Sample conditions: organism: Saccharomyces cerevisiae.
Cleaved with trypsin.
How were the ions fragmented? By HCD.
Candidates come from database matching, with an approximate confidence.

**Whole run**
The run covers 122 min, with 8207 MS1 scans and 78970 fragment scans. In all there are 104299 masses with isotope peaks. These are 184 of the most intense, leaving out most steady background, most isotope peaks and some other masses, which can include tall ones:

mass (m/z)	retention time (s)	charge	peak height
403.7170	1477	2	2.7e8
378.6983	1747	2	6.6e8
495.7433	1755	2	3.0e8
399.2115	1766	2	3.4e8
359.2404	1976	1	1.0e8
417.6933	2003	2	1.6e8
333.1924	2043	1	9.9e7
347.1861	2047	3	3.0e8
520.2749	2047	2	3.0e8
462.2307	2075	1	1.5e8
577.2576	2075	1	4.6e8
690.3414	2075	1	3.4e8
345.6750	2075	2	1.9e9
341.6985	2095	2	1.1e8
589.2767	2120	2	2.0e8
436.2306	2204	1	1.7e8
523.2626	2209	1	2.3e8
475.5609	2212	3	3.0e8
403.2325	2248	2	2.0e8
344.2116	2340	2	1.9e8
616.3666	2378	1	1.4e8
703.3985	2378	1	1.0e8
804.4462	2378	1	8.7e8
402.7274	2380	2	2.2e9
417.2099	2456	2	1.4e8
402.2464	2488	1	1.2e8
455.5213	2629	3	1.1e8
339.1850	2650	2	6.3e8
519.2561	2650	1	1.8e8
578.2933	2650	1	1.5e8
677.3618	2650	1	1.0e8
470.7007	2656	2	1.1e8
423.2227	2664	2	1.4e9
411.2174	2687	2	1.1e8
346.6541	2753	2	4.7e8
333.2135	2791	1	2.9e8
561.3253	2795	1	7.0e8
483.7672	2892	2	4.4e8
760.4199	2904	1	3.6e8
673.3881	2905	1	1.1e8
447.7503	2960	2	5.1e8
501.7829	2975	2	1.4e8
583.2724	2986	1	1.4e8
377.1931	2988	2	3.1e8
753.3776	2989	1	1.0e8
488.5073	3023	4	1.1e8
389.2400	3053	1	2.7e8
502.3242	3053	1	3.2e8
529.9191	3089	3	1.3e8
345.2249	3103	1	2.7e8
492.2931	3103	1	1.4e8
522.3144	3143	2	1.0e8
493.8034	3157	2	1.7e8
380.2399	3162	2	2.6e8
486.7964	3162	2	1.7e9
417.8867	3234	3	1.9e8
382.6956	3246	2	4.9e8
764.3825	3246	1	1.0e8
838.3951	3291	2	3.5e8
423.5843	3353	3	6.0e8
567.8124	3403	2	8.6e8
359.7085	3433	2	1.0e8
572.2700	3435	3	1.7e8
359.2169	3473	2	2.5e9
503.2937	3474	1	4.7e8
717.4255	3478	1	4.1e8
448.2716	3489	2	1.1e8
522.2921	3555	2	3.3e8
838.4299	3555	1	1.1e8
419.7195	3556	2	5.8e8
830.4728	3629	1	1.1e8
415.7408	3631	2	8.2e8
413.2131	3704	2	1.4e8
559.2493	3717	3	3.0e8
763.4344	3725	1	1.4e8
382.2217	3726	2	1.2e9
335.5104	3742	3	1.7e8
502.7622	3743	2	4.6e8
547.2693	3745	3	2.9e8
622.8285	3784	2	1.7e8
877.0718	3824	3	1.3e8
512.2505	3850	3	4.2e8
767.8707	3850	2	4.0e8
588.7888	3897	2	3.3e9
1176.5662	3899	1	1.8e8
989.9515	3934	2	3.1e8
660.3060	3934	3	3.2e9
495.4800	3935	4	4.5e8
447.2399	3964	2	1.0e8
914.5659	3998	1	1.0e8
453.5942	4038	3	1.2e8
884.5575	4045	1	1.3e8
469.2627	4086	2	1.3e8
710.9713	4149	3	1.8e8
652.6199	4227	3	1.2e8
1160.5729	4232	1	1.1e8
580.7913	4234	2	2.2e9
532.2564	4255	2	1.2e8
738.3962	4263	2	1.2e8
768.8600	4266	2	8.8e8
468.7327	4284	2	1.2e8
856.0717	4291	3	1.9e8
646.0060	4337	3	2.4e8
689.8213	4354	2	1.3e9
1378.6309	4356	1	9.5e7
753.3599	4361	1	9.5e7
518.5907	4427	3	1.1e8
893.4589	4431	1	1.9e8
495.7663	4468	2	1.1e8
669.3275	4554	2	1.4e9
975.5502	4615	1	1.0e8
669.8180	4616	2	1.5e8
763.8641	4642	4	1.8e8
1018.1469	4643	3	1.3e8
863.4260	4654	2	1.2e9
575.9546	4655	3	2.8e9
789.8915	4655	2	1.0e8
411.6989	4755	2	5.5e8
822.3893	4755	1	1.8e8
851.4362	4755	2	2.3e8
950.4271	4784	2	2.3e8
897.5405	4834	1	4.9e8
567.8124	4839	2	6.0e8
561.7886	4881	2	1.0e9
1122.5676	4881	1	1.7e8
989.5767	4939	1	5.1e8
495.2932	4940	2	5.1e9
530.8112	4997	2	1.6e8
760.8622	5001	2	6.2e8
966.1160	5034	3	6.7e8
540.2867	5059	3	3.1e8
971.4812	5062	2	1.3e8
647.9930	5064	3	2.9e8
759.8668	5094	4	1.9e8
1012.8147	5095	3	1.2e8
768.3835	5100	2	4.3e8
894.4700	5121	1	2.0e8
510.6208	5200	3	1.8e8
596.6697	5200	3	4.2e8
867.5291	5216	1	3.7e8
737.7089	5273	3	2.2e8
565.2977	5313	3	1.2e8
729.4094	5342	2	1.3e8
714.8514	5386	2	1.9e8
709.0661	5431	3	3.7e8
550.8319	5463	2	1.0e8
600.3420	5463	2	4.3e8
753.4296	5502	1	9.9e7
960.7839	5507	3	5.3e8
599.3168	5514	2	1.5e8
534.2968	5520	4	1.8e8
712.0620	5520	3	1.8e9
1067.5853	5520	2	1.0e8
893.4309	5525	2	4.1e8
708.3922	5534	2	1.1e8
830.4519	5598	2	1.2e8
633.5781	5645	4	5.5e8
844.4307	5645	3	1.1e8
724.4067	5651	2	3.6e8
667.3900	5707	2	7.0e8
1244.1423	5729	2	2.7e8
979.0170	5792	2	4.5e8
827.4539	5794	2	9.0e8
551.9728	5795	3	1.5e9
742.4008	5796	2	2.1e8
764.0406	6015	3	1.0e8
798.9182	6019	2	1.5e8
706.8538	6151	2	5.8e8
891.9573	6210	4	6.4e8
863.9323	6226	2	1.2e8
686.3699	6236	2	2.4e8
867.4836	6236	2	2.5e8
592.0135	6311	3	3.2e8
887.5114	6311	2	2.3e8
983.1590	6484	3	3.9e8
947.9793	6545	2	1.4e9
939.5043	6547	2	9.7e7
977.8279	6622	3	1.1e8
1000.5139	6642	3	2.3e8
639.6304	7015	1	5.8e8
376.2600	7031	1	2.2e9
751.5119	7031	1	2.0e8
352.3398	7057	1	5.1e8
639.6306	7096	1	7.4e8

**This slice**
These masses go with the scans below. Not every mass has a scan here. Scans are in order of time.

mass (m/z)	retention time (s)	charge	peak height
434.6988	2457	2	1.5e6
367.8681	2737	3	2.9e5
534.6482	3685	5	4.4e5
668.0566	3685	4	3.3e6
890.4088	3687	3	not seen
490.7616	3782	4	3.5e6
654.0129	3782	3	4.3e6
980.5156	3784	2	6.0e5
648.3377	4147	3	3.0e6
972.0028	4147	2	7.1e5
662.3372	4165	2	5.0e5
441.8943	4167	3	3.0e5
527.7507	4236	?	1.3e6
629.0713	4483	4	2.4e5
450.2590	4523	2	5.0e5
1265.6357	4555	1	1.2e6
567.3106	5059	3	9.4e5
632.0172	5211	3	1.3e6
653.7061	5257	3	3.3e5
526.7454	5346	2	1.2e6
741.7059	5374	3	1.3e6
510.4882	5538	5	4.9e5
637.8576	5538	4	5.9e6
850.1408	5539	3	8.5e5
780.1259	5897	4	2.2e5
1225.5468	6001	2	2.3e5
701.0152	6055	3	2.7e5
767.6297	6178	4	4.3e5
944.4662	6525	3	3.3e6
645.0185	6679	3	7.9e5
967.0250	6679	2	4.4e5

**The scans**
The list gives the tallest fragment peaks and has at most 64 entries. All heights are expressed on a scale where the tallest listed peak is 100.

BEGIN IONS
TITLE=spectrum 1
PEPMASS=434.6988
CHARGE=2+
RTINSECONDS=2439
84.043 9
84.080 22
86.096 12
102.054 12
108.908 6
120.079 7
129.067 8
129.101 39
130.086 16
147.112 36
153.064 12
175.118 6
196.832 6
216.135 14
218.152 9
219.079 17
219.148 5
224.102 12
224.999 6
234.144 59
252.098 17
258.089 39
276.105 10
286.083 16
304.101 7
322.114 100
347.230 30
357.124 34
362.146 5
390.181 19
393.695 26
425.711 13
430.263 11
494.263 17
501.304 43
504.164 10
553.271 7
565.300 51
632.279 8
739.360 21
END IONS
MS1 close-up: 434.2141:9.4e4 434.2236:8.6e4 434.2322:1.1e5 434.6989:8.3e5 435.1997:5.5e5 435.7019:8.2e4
Marked peaks: 147.112 [y1 +K], 234.144 [y2 +S], 347.230 [y3 +I], 494.263 [y4 +M[+15.9949]], 565.300 [y5 +A], 739.360 [y6 +C[+71.0371]], 304.101 [b2 +EC[+71.0371]], 129.101 [y1-18], 130.086 [y1-17], 216.135 [y2-18], 430.263 [y4-64], 501.304 [y5-64], 286.083 [b2-18], 357.124 [b3-18], 504.164 [b4-18], 102.054 [a1], 276.105 [a2], 219.079 [int(AM[+15.9949])], 84.043 [E-18 immonium], 84.080 [K-17 immonium], 86.096 [L/I immonium]
Top candidate: EC[+71.0371]AM[+15.9949]ISK (confidence 90%)

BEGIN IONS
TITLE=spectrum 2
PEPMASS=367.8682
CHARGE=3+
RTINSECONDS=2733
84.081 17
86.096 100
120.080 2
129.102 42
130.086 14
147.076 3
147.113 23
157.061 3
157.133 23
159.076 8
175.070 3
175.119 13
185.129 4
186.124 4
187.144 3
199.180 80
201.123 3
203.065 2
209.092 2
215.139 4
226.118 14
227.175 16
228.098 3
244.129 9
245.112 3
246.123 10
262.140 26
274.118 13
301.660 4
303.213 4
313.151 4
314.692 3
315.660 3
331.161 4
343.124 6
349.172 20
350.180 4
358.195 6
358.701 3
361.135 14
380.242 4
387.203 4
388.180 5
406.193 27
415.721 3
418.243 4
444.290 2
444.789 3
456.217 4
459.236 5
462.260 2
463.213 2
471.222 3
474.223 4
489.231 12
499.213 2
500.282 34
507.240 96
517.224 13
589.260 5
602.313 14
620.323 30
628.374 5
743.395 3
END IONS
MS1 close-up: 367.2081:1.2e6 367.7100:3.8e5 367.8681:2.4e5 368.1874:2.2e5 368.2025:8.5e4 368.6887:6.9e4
Marked peaks: 147.113 [y1 +K], 262.140 [y2 +D], 474.223 [y4 +PD], 602.313 [y5 +K], 301.660 [y5^2], 186.124 [b3^2 +RLT], 500.282 [b4 +E], 628.374 [b5 +K], 314.692 [b5^2], 129.102 [y1-18], 130.086 [y1-17], 244.129 [y2-18], 245.112 [y2-17], 84.081 [K-17 immonium], 86.096 [L/I immonium]
Top candidate: RLTEKPDDK (confidence 99%)

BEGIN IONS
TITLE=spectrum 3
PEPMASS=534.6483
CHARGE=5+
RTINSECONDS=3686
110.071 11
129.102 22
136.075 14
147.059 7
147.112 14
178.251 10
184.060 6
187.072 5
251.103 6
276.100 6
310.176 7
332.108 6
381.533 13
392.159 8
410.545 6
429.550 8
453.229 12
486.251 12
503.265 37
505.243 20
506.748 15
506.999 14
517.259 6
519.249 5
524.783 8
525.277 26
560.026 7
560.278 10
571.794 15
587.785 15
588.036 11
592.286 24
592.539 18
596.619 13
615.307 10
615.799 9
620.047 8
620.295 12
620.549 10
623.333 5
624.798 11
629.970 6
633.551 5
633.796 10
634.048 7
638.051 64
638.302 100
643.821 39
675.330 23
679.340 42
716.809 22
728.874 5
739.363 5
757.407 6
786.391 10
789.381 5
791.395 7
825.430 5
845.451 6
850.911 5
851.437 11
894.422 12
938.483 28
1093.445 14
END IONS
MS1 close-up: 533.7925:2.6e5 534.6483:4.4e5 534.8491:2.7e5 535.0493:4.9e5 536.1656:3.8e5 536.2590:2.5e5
Marked peaks: 503.265 [y9^2], 571.794 [y10^2 +H], 381.533 [y10^3], 615.307 [y11^2 +S], 410.545 [y11^3], 643.821 [y12^2 +G], 429.550 [y12^3], 679.340 [y13^2 +A], 453.229 [y13^3], 728.874 [y14^2 +V], 486.251 [y14^3], 786.391 [y15^2 +D], 850.911 [y16^2 +E], 894.422 [y17^2 +S], 596.619 [y17^3], 675.330 [y19^3 +HV], 789.381 [y22^3 +ENV], 392.159 [b6^2], 147.059 [a1], 276.100 [a2], 332.108 [int(SED)], 110.071 [H immonium]
Top candidate: C[+71.0371]EENVHVSEDVAGSHGSFTNARPR (confidence 90%)

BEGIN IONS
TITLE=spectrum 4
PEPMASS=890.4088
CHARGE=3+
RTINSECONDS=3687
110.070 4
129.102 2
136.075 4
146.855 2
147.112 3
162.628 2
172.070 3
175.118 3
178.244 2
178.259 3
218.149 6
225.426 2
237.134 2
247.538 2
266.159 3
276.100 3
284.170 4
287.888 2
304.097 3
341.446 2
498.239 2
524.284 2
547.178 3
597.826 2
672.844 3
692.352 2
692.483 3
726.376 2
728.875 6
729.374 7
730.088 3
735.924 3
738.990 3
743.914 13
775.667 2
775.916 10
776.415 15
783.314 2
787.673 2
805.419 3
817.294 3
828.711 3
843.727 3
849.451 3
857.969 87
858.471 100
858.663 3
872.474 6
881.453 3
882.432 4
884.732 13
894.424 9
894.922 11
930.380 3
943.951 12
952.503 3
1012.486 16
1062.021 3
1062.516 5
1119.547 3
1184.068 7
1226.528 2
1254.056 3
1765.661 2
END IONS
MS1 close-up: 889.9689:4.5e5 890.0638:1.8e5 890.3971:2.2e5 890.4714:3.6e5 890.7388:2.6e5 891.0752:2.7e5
Marked peaks: 175.118 [y1 +R], 728.875 [y14^2], 894.424 [y17^2 +SED], 943.951 [y18^2 +V], 1012.486 [y19^2 +H], 1062.021 [y20^2 +V], 304.097 [b2 +C[+71.0371]E], 547.178 [b4 +EN], 783.314 [b6 +VH], 276.100 [a2], 884.732 [prec-17^3], 110.070 [H immonium], 729.374 [y14^2 13C], 894.922 [y17^2 13C], 1062.516 [y20^2 13C]
Top candidate: C[+71.0371]EENVHVSEDVAGSHGSFTNARPR (confidence 90%)

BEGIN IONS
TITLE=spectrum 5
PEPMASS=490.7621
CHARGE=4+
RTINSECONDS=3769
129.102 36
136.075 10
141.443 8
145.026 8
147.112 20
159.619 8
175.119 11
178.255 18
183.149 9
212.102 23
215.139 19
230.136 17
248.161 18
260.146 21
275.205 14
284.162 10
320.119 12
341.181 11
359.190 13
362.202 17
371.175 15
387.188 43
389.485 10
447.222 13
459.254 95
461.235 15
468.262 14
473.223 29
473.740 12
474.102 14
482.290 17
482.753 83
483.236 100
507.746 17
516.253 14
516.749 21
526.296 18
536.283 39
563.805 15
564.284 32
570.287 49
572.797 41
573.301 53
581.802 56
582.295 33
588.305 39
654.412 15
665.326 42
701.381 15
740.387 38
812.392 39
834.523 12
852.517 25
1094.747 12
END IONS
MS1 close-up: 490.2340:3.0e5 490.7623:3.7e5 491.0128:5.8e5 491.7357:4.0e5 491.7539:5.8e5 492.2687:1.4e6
Marked peaks: 147.112 [y1 +K], 248.161 [y2 +T], 362.202 [y3 +N], 459.254 [y4 +P], 230.136 [y4^2], 588.305 [y5 +E], 701.381 [y6 +I], 359.190 [b10^3], 581.802 [b11^2 +S], 129.102 [y1-18], 570.287 [y5-18], 473.223 [b9-17^2], 572.797 [b11-18^2], 573.301 [b11-18^2 13C]
Top candidate: QHGSNKPNVLSPIEPNTK (confidence 90%)

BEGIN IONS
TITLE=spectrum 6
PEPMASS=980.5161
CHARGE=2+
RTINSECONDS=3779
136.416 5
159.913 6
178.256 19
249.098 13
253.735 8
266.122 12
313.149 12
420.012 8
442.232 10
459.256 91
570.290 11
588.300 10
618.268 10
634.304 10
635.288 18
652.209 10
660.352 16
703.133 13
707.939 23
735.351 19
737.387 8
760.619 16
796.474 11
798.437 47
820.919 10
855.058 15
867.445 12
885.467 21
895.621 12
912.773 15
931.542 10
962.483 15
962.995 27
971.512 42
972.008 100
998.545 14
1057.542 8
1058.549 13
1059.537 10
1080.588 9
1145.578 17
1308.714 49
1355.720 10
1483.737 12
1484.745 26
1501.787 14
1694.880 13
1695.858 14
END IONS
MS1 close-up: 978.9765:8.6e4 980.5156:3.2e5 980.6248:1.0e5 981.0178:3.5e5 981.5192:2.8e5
Marked peaks: 459.256 [y4], 588.300 [y5 +E], 798.437 [y7 +PI], 885.467 [y8 +S], 998.545 [y9 +L], 1308.714 [y12 +PNV], 266.122 [b2 +QH], 962.483 [b9], 1501.787 [b14], 442.232 [y4-17], 570.290 [y5-18], 867.445 [y8-18], 1080.588 [y10-17], 249.098 [b2-17], 634.304 [b6-18], 635.288 [b6-17], 1057.542 [b10-18], 1058.549 [b10-17], 1145.578 [b11-17], 1355.720 [b13-17], 1484.745 [b14-17], 1695.858 [b16-17], 971.512 [prec-18^2], 972.008 [prec-17^2], 313.149 [int(PNT)]
Top candidate: QHGSNKPNVLSPIEPNTK (confidence 90%)

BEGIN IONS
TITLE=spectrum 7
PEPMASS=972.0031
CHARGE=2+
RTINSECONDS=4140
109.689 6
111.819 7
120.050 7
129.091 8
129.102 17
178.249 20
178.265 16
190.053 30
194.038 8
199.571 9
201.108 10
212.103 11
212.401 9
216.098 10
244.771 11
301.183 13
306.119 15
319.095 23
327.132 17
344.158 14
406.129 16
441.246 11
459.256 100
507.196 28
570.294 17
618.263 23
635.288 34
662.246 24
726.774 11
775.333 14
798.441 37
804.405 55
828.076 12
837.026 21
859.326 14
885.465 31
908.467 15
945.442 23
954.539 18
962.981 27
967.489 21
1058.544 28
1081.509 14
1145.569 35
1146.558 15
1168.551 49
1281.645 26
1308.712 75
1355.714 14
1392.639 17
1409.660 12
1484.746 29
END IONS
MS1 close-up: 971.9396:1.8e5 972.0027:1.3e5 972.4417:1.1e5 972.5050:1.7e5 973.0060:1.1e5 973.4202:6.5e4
Relative to scan 6, this peptide measures about 17.03 Da lighter. The peaks in common include scan 6's y4, y7, y8 and y12. Shifted by that mass: that scan's b9 to 945.442, b14 to 1484.746.
Marked peaks: 459.256 [y4], 798.441 [y7 +PIE], 885.465 [y8 +S], 1308.712 [y12], 306.119 [b3 +[Gln->pyro-Glu]-QHG], 507.196 [b5 +SN], 635.288 [b6 +K], 945.442 [b9 +PNV], 1058.544 [b10 +L], 1145.569 [b11 +S], 1355.714 [b13 +PI], 1484.746 [b14 +E], 129.102 [y1-18], 441.246 [y4-18], 570.294 [y5-18], 618.263 [b6-17], 212.103 [int(PN)], 216.098 [int(NT)]
Top candidate: [Gln->pyro-Glu]-QHGSNKPNVLSPIEPNTK (confidence 90%)

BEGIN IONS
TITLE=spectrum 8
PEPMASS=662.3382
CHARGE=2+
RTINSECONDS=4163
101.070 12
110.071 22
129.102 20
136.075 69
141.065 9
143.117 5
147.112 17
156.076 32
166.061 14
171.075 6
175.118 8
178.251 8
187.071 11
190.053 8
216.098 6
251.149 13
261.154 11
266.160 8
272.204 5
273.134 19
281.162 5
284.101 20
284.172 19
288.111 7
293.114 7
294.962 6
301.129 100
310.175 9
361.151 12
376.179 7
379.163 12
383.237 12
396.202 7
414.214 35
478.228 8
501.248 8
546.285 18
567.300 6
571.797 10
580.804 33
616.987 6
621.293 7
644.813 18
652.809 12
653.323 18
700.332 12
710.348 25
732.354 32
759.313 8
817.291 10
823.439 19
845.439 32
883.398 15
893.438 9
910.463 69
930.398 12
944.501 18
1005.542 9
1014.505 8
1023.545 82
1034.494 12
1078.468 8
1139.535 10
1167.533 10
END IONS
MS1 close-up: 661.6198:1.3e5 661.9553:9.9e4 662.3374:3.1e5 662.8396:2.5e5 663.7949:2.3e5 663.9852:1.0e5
Marked peaks: 147.112 [y1 +K], 310.175 [y2 +Y], 653.323 [y5 +SQQ], 710.348 [y6 +G], 823.439 [y7 +L], 910.463 [y8 +S], 1023.545 [y9 +L], 580.804 [y10^2 +H], 301.129 [b2 +YH], 414.214 [b3 +L], 501.248 [b4 +S], 1014.505 [b9], 129.102 [y1-18], 893.438 [y8-17], 1005.542 [y9-18], 571.797 [y10-18^2], 396.202 [b3-18], 273.134 [a2], 216.098 [int(SQ)], 251.149 [int(HL)], 101.070 [Q immonium], 110.071 [H immonium], 136.075 [Y immonium]
Top candidate: YHLSLGSQQYK (confidence 99%)

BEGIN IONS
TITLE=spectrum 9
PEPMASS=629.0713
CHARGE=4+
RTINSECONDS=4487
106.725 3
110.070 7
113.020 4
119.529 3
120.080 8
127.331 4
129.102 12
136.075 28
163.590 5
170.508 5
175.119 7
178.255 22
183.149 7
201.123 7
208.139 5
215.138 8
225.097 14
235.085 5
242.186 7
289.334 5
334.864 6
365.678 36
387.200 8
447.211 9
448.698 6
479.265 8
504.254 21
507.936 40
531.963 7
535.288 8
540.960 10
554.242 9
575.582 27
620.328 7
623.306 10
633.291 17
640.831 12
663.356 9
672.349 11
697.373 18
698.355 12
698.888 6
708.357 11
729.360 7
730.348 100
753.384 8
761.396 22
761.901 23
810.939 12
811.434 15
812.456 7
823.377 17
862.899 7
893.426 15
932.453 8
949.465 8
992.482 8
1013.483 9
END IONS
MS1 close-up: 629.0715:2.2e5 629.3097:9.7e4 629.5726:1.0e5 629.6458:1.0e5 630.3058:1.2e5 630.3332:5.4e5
Marked peaks: 175.119 [y1 +R], 504.254 [y5], 633.291 [y6 +E], 730.348 [y7 +P], 365.678 [y7^2], 447.211 [y8^2 +Y], 992.482 [y9 +V], 729.360 [y13^2], 225.097 [b2 +SH], 640.831 [b12^2], 697.373 [b13^2 +I], 761.396 [b14^2 +Q], 507.936 [b14^3], 810.939 [b15^2 +V], 540.960 [b15^3], 201.123 [int(LS)], 110.070 [H immonium], 136.075 [Y immonium], 761.901 [b14^2 13C], 811.434 [b15^2 13C]
Top candidate: SHGLSPNLLHSHIQVYPEGSGQR (confidence 90%)

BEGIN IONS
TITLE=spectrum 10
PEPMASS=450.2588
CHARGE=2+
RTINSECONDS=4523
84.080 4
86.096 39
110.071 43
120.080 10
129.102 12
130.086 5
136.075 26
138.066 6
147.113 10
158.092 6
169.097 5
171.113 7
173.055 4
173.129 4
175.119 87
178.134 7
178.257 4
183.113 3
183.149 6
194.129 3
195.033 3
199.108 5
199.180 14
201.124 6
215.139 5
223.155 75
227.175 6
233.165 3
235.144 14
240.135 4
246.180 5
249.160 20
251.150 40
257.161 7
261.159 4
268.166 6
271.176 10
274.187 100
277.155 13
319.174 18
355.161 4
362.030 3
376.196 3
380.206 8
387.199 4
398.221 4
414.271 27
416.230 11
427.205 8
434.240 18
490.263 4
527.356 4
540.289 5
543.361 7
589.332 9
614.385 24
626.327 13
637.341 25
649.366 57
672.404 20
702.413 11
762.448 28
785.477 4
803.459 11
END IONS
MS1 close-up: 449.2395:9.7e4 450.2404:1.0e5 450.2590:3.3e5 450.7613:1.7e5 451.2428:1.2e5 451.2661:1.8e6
Marked peaks: 175.119 [y1 +R], 274.187 [y2 +V], 649.366 [y5 +FLD], 762.448 [y6 +I], 251.150 [b2 +HI], 398.221 [b3 +F], 626.327 [b5 +LD], 158.092 [y1-17], 257.161 [y2-17], 380.206 [b3-18], 223.155 [a2], 233.165 [int(IF-28)], 261.159 [int(IF)], 86.096 [L/I immonium], 110.071 [H immonium], 120.080 [F immonium]
Top candidate: HIFLDVR (confidence 95%)

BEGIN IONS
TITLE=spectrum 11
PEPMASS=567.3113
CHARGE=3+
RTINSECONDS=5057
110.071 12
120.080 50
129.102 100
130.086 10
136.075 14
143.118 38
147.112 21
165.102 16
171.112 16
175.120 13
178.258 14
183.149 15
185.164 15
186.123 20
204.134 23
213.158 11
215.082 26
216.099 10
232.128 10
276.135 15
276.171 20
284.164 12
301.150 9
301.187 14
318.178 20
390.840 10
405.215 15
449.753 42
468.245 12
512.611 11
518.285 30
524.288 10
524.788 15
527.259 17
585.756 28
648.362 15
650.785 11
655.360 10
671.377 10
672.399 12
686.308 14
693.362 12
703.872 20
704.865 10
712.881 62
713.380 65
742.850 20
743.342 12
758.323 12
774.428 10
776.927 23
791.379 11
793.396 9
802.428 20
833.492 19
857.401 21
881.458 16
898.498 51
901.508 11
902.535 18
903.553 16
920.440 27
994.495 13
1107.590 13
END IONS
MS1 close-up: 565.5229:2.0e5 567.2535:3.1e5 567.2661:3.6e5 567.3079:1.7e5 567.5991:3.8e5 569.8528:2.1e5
Marked peaks: 147.112 [y1 +K], 204.134 [y2 +G], 318.178 [y3 +N], 672.399 [y6 +QLI], 898.498 [y8 +PE], 449.753 [y8^2], 518.285 [y9^2 +H], 648.362 [y11^2 +LF], 712.881 [y12^2 +E], 776.927 [y13^2 +K], 276.171 [b2 +FK], 405.215 [b3 +E], 802.428 [b6 +LFH], 129.102 [y1-18], 130.086 [y1-17], 186.123 [y2-18], 301.150 [y3-17], 703.872 [y12-18^2], 881.458 [b7-18], 774.428 [a6], 468.245 [int(PEQL)], 527.259 [int(ELFH)], 110.071 [H immonium], 120.080 [F immonium], 713.380 [y12^2 13C]
Top candidate: FKELFHPEQLINGK (confidence 99%)

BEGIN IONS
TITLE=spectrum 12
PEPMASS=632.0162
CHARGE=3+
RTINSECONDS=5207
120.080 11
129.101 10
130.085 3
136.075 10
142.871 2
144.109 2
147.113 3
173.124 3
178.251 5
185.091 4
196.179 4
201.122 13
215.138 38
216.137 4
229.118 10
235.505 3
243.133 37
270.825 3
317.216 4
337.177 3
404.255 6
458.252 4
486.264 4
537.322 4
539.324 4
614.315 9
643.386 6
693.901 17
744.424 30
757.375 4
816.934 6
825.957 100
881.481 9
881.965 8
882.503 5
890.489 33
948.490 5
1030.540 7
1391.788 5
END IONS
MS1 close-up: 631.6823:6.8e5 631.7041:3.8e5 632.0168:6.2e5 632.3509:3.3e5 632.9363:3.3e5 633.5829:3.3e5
Marked peaks: 147.113 [y1 +K], 317.216 [y3 +GL], 404.255 [y4 +S], 643.386 [y12^2], 693.901 [y13^2 +T], 744.424 [y14^2 +T], 825.957 [y15^2 +Y], 890.489 [y16^2 +E], 243.133 [b2 +IE], 129.101 [y1-18], 130.085 [y1-17], 881.481 [y16-18^2], 881.965 [y16-17^2], 215.138 [a2], 201.122 [int(TV)], 136.075 [Y immonium]
Top candidate: IEYTTVRPLSSELSGLK with an M+1 precursor (confidence 99%)

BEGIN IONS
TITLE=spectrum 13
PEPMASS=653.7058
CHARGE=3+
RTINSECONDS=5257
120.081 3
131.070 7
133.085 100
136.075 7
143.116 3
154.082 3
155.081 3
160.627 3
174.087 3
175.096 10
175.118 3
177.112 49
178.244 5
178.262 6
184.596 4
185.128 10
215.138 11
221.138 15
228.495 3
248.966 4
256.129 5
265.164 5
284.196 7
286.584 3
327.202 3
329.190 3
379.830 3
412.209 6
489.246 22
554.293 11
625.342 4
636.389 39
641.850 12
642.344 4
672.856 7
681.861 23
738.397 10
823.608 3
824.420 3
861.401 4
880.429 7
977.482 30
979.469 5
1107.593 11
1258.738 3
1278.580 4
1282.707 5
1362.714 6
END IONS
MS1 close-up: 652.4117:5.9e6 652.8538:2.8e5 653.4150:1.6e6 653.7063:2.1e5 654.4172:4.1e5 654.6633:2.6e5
Marked peaks: 175.118 [y1 +R], 1107.593 [y9], 554.293 [y9^2], 1362.714 [y12 +PGT], 681.861 [y12^2], 738.397 [y13^2 +L], 185.128 [b2 +AI], 284.196 [b3 +V], 672.856 [y12-18^2]
Top candidate: AIVVTLPGTPQTEHLINR (confidence 80%)

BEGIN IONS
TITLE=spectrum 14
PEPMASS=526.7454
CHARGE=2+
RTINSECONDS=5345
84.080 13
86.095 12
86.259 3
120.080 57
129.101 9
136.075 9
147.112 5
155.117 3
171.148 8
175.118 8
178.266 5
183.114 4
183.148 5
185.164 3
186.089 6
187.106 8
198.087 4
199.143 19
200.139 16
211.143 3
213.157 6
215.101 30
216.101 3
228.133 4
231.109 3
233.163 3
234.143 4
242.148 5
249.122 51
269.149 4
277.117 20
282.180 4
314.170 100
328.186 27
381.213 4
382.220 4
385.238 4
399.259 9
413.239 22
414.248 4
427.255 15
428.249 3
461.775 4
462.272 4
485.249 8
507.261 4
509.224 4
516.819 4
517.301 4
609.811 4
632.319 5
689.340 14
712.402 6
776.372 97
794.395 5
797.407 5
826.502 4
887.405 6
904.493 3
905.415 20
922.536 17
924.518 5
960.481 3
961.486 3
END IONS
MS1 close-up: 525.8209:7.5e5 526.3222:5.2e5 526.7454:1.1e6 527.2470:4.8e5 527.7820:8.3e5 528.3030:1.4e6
Marked peaks: 175.118 [y1 +R], 485.249 [y3 +FY], 632.319 [y4 +F], 689.340 [y5 +G], 776.372 [y6 +S], 905.415 [y7 +E], 277.117 [b2 +FE], 887.405 [y7-18], 249.122 [a2], 120.080 [F immonium], 136.075 [Y immonium]
Top candidate: FESGFFYR (confidence 99%)

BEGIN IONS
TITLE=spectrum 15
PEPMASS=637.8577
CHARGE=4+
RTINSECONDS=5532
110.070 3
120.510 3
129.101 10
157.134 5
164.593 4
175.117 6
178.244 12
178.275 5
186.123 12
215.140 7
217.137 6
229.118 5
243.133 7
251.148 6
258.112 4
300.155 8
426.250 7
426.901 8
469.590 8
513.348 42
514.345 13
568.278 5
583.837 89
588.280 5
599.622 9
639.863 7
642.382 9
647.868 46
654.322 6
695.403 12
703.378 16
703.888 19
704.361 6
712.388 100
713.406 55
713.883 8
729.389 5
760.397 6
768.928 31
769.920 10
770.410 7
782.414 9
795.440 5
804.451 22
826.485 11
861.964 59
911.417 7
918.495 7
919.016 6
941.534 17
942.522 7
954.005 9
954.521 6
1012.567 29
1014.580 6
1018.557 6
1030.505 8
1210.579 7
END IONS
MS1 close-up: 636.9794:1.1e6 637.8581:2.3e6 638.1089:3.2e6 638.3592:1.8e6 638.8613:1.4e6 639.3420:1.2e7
Marked peaks: 175.117 [y1 +R], 826.485 [y7], 583.837 [y10^2 +PSR], 647.868 [y11^2 +Q], 712.388 [y12^2 +E], 768.928 [y13^2 +I], 804.451 [y14^2 +A], 918.495 [y16^2 +ID], 954.005 [y17^2 +A], 1018.557 [y18^2 +E], 186.123 [b2 +GK], 513.348 [b5 +TLL], 642.382 [b6 +E], 713.406 [b7 +A], 941.534 [b9 +ID], 1012.567 [b10 +A], 861.964 [b16^2], 703.378 [y12-18^2], 795.440 [y14-18^2], 695.403 [b7-18], 215.140 [int(TL)], 229.118 [int(ID)], 243.133 [int(LE)], 300.155 [int(AID)], 654.322 [int(PSRPTD)]
Top candidate: GKTLLEAIDAIEQPSRPTDKPLR (confidence 99%)

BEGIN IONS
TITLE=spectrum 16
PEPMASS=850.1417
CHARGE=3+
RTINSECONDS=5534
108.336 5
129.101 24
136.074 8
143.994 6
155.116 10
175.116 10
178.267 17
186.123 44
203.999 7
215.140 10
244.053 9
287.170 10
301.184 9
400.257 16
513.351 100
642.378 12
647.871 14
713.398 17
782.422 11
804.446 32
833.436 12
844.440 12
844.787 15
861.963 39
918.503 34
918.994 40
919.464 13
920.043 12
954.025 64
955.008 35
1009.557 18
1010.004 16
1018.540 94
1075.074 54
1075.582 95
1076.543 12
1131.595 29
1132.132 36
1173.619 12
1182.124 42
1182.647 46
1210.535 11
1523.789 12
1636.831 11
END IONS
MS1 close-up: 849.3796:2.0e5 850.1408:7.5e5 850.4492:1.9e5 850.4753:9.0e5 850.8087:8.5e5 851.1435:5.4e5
Same neutral mass as scan 15, in a different charge state and at about the same time. The peaks in common include that scan's b2, b6, b16^2, y1, y11^2, y14^2, y16^2 and y17^2.
Marked peaks: 175.116 [y1 +R], 513.351 [y4 +KPL], 647.871 [y11^2], 804.446 [y14^2 +AIE], 918.503 [y16^2 +ID], 954.025 [y17^2 +A], 1075.074 [y19^2 +LE], 186.123 [b2 +GK], 287.170 [b3 +T], 400.257 [b4 +L], 642.378 [b6 +LE], 861.963 [b16^2], 1018.540 [b19^2 +PTD], 1009.557 [y18-18^2], 1173.619 [y21-17^2], 1010.004 [b19-17^2], 215.140 [int(TL)], 1075.582 [y19^2 13C]
Top candidate: GKTLLEAIDAIEQPSRPTDKPLR (confidence 90%)

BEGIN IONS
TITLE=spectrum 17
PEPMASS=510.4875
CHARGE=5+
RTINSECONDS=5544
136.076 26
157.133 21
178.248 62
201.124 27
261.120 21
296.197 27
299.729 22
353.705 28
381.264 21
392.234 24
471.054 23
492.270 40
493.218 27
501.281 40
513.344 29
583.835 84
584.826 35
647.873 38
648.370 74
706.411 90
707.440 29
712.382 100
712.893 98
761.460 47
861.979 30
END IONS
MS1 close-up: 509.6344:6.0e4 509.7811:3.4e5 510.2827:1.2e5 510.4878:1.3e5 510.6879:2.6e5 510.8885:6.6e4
The same neutral mass as scan 15, in a different charge state and at about the same time. The peaks in common include that scan's b5, b16^2, y10^2, y11^2 and y12^2.
Marked peaks: 583.835 [y10^2], 647.873 [y11^2 +Q], 712.382 [y12^2 +E], 513.344 [b5], 861.979 [b16^2]
Top candidate: GKTLLEAIDAIEQPSRPTDKPLR (confidence 60%)

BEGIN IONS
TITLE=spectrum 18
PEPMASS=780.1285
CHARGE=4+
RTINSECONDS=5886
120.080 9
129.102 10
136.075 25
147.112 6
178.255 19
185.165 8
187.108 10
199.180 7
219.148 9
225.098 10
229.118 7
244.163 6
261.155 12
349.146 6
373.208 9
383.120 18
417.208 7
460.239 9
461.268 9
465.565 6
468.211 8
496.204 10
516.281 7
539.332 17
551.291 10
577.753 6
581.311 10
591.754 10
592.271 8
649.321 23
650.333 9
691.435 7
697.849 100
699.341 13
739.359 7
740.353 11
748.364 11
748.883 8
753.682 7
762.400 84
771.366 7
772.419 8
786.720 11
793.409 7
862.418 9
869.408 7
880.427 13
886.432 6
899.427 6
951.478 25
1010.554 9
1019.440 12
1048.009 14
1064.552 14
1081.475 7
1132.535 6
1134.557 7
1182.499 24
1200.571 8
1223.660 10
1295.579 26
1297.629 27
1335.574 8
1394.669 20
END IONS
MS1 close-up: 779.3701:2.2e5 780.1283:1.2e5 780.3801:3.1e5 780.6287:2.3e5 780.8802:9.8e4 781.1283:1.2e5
Marked peaks: 147.112 [y1 +K], 261.155 [y2 +N], 461.268 [y4 +SI], 1200.571 [y11], 1297.629 [y12 +P], 649.321 [y12^2], 697.849 [y13^2 +P], 465.565 [y13^3], 748.364 [y14^2 +T], 1019.440 [b8], 1182.499 [b9 +Y], 591.754 [b9^2], 1295.579 [b10 +L], 1394.669 [b11 +V], 862.418 [b14^2 +IDT], 129.102 [y1-18], 592.271 [y11-17^2], 739.359 [y14-18^2], 187.108 [a2], 229.118 [int(LD)], 136.075 [Y immonium]
Top candidate: DVDW[Dioxidation]DKLDYLVIDTPPGTSDEHISINK (confidence 35%)

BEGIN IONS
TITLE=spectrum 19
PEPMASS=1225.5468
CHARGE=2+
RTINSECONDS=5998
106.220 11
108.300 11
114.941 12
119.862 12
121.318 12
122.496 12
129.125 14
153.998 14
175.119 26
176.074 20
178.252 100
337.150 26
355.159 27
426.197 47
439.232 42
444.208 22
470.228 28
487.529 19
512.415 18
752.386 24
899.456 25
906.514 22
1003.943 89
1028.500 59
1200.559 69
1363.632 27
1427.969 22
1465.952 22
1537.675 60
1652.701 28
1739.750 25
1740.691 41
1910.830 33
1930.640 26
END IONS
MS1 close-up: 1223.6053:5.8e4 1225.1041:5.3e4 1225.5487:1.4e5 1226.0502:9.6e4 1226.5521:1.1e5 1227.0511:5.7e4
Marked peaks: 175.119 [y1 +R], 439.232 [y3 +YT], 752.386 [y6 +EAL], 899.456 [y7 +F], 1028.500 [y8 +E], 1200.559 [y10 +GD], 1363.632 [y11 +Y], 1537.675 [y12 +C[+71.0371]], 1652.701 [y13 +D], 1739.750 [y14 +S], 1003.943 [y17^2 +PGL], 444.208 [b5], 355.159 [b4-18], 426.197 [b5-18], 470.228 [int(PGLSD)]
Top candidate: SPTSAPGLSDC[+71.0371]YGDEFEALYTR (confidence 90%)

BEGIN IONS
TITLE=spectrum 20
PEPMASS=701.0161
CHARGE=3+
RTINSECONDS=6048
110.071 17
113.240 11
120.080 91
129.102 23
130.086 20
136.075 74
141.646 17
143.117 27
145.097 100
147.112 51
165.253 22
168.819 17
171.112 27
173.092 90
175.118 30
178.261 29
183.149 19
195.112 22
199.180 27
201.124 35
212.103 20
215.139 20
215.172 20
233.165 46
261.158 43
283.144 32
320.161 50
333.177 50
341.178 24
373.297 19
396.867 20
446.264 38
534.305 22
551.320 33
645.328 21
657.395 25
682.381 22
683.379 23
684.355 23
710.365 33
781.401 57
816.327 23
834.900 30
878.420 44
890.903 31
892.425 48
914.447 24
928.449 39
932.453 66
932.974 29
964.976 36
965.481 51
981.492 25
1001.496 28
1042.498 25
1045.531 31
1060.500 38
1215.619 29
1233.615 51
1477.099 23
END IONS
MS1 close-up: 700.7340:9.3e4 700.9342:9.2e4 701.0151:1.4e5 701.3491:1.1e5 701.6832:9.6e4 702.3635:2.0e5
Marked peaks: 147.112 [y1 +K], 333.177 [y3 +AD], 446.264 [y4 +L], 710.365 [y6 +TY], 781.401 [y7 +A], 928.449 [y8 +M[Oxidation]], 834.900 [y14^2], 964.976 [y16^2 +FI], 173.092 [b2 +TA], 320.161 [b3 +F], 1060.500 [b9], 129.102 [y1-18], 130.086 [y1-17], 932.974 [y16-64^2], 1042.498 [b9-18], 145.097 [a2], 233.165 [int(FI-28)], 261.158 [int(FI)], 110.071 [H immonium], 120.080 [F immonium], 136.075 [Y immonium], 965.481 [y16^2 13C]
Top candidate: TAFIVEHDFIM[Oxidation]ATYLADK (confidence 99%)

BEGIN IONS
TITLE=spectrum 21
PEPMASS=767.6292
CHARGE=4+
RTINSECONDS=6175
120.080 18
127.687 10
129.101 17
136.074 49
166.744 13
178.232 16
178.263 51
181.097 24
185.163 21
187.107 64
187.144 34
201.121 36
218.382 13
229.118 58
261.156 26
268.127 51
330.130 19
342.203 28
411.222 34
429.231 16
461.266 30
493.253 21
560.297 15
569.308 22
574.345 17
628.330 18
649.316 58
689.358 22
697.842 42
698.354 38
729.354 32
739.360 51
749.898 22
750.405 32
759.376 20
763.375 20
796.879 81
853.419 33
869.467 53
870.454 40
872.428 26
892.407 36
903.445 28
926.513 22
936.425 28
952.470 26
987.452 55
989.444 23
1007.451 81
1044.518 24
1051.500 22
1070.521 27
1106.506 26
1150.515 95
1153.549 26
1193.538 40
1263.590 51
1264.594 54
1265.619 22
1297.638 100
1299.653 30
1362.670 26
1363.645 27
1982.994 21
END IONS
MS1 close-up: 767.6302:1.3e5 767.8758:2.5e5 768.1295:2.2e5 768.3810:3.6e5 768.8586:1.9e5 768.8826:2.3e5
Marked peaks: 261.156 [y2 +NK], 461.266 [y4 +SI], 574.345 [y5 +I], 1297.638 [y12], 649.316 [y12^2], 697.842 [y13^2 +P], 739.360 [y14^2 +T[Dehydrated]], 493.253 [y14^3], 796.879 [y15^2 +D], 853.419 [y16^2 +I], 330.130 [b3 +DVD], 872.428 [b7], 987.452 [b8 +D], 1150.515 [b9 +Y], 1263.590 [b10 +L], 1362.670 [b11 +V], 129.101 [y1-18], 187.107 [a2], 763.375 [prec-17^4], 411.222 [int(VIDT[Dehydrated])], 136.074 [Y immonium], 1264.594 [b10 13C]
Top candidate: DVDWDKLDYLVIDT[Dehydrated]PPGTSDEHISINK (confidence 85%); DVDWDKLDYLVID[Dehydrated]TPPGTSDEHISINK (confidence 5%)

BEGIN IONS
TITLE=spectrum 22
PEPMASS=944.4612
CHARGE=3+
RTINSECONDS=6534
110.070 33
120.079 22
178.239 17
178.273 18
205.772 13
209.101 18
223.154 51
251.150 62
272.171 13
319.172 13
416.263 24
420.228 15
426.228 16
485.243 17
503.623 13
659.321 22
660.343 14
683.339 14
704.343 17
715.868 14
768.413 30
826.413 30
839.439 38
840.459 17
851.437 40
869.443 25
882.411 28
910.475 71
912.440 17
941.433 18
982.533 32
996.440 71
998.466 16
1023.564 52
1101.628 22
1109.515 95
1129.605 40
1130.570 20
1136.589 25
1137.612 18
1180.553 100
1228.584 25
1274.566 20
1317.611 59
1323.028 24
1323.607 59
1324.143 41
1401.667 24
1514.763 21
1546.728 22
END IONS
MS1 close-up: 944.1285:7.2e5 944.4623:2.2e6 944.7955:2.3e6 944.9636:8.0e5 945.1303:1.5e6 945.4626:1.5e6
Marked peaks: 319.172 [y3 +GSR], 704.343 [y6 +EQQ], 996.440 [y8 +YE], 1109.515 [y9 +I], 1180.553 [y10 +A], 1317.611 [y11 +H], 659.321 [y11^2], 715.868 [y12^2 +I], 251.150 [b2 +HL], 1401.667 [b12], 1514.763 [b13 +I], 826.413 [b14^2 +H], 223.154 [a2], 110.070 [H immonium], 120.079 [F immonium]
Top candidate: HLN[Deamidated]M[Oxidation]TVAELFLDIHAIYEEQQGSR (confidence 35%)

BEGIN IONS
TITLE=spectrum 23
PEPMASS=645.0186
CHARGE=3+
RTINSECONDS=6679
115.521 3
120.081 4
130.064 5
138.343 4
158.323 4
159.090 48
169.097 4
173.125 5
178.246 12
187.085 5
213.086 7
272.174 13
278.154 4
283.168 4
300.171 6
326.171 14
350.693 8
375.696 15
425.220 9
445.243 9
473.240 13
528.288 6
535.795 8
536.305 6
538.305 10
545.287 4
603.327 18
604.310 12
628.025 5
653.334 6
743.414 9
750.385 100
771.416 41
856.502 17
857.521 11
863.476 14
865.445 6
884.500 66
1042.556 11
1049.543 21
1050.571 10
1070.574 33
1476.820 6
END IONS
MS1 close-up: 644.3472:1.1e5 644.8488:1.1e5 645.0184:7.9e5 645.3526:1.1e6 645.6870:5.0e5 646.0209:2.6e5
Marked peaks: 278.154 [y2 +MK], 425.220 [y3 +F], 538.305 [y4 +L], 653.334 [y5 +D], 750.385 [y6 +P], 375.696 [y6^2], 863.476 [y7 +I], 1049.543 [y8 +W], 603.327 [b5], 350.693 [b6^2 +P], 771.416 [b7 +A], 884.500 [b8 +L], 1070.574 [b9 +W], 535.795 [b9^2], 856.502 [a8], 169.097 [int(PA)], 213.086 [int(PD)], 272.174 [int(LW-28)], 300.171 [int(LW)], 326.171 [int(IPD)], 473.240 [int(DLFP)], 120.081 [F immonium], 159.090 [W immonium]
Top candidate: ARDLFPALWIPDLFMK (confidence 99%)

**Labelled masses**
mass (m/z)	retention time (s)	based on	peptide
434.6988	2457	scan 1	EC[+71.0371]AM[+15.9949]ISK
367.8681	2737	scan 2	RLTEKPDDK
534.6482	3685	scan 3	C[+71.0371]EENVHVSEDVAGSHGSFTNARPR
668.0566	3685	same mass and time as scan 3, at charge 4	C[+71.0371]EENVHVSEDVAGSHGSFTNARPR
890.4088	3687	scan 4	C[+71.0371]EENVHVSEDVAGSHGSFTNARPR
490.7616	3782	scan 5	QHGSNKPNVLSPIEPNTK
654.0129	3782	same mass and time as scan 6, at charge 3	QHGSNKPNVLSPIEPNTK
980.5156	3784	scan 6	QHGSNKPNVLSPIEPNTK
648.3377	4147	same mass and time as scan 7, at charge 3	[Gln->pyro-Glu]-QHGSNKPNVLSPIEPNTK
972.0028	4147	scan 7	[Gln->pyro-Glu]-QHGSNKPNVLSPIEPNTK
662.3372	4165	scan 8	YHLSLGSQQYK
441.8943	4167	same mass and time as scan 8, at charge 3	YHLSLGSQQYK
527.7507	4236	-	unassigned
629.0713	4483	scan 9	SHGLSPNLLHSHIQVYPEGSGQR
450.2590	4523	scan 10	HIFLDVR
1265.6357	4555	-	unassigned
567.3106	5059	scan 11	FKELFHPEQLINGK
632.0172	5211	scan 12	IEYTTVRPLSSELSGLK with an M+1 precursor
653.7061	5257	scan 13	AIVVTLPGTPQTEHLINR (uncertain)
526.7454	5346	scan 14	FESGFFYR
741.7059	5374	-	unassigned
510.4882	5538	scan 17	GKTLLEAIDAIEQPSRPTDKPLR (uncertain)
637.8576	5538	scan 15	GKTLLEAIDAIEQPSRPTDKPLR
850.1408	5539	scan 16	GKTLLEAIDAIEQPSRPTDKPLR
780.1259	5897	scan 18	DVDW[Dioxidation]DKLDYLVIDTPPGTSDEHISINK (only a guess)
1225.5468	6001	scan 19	SPTSAPGLSDC[+71.0371]YGDEFEALYTR
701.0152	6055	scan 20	TAFIVEHDFIM[Oxidation]ATYLADK
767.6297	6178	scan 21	DVDWDKLDYLVIDT[Dehydrated]PPGTSDEHISINK (site uncertain)
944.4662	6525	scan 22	HLN[Deamidated]M[Oxidation]TVAELFLDIHAIYEEQQGSR (only a guess)
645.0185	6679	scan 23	ARDLFPALWIPDLFMK
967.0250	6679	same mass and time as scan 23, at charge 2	ARDLFPALWIPDLFMK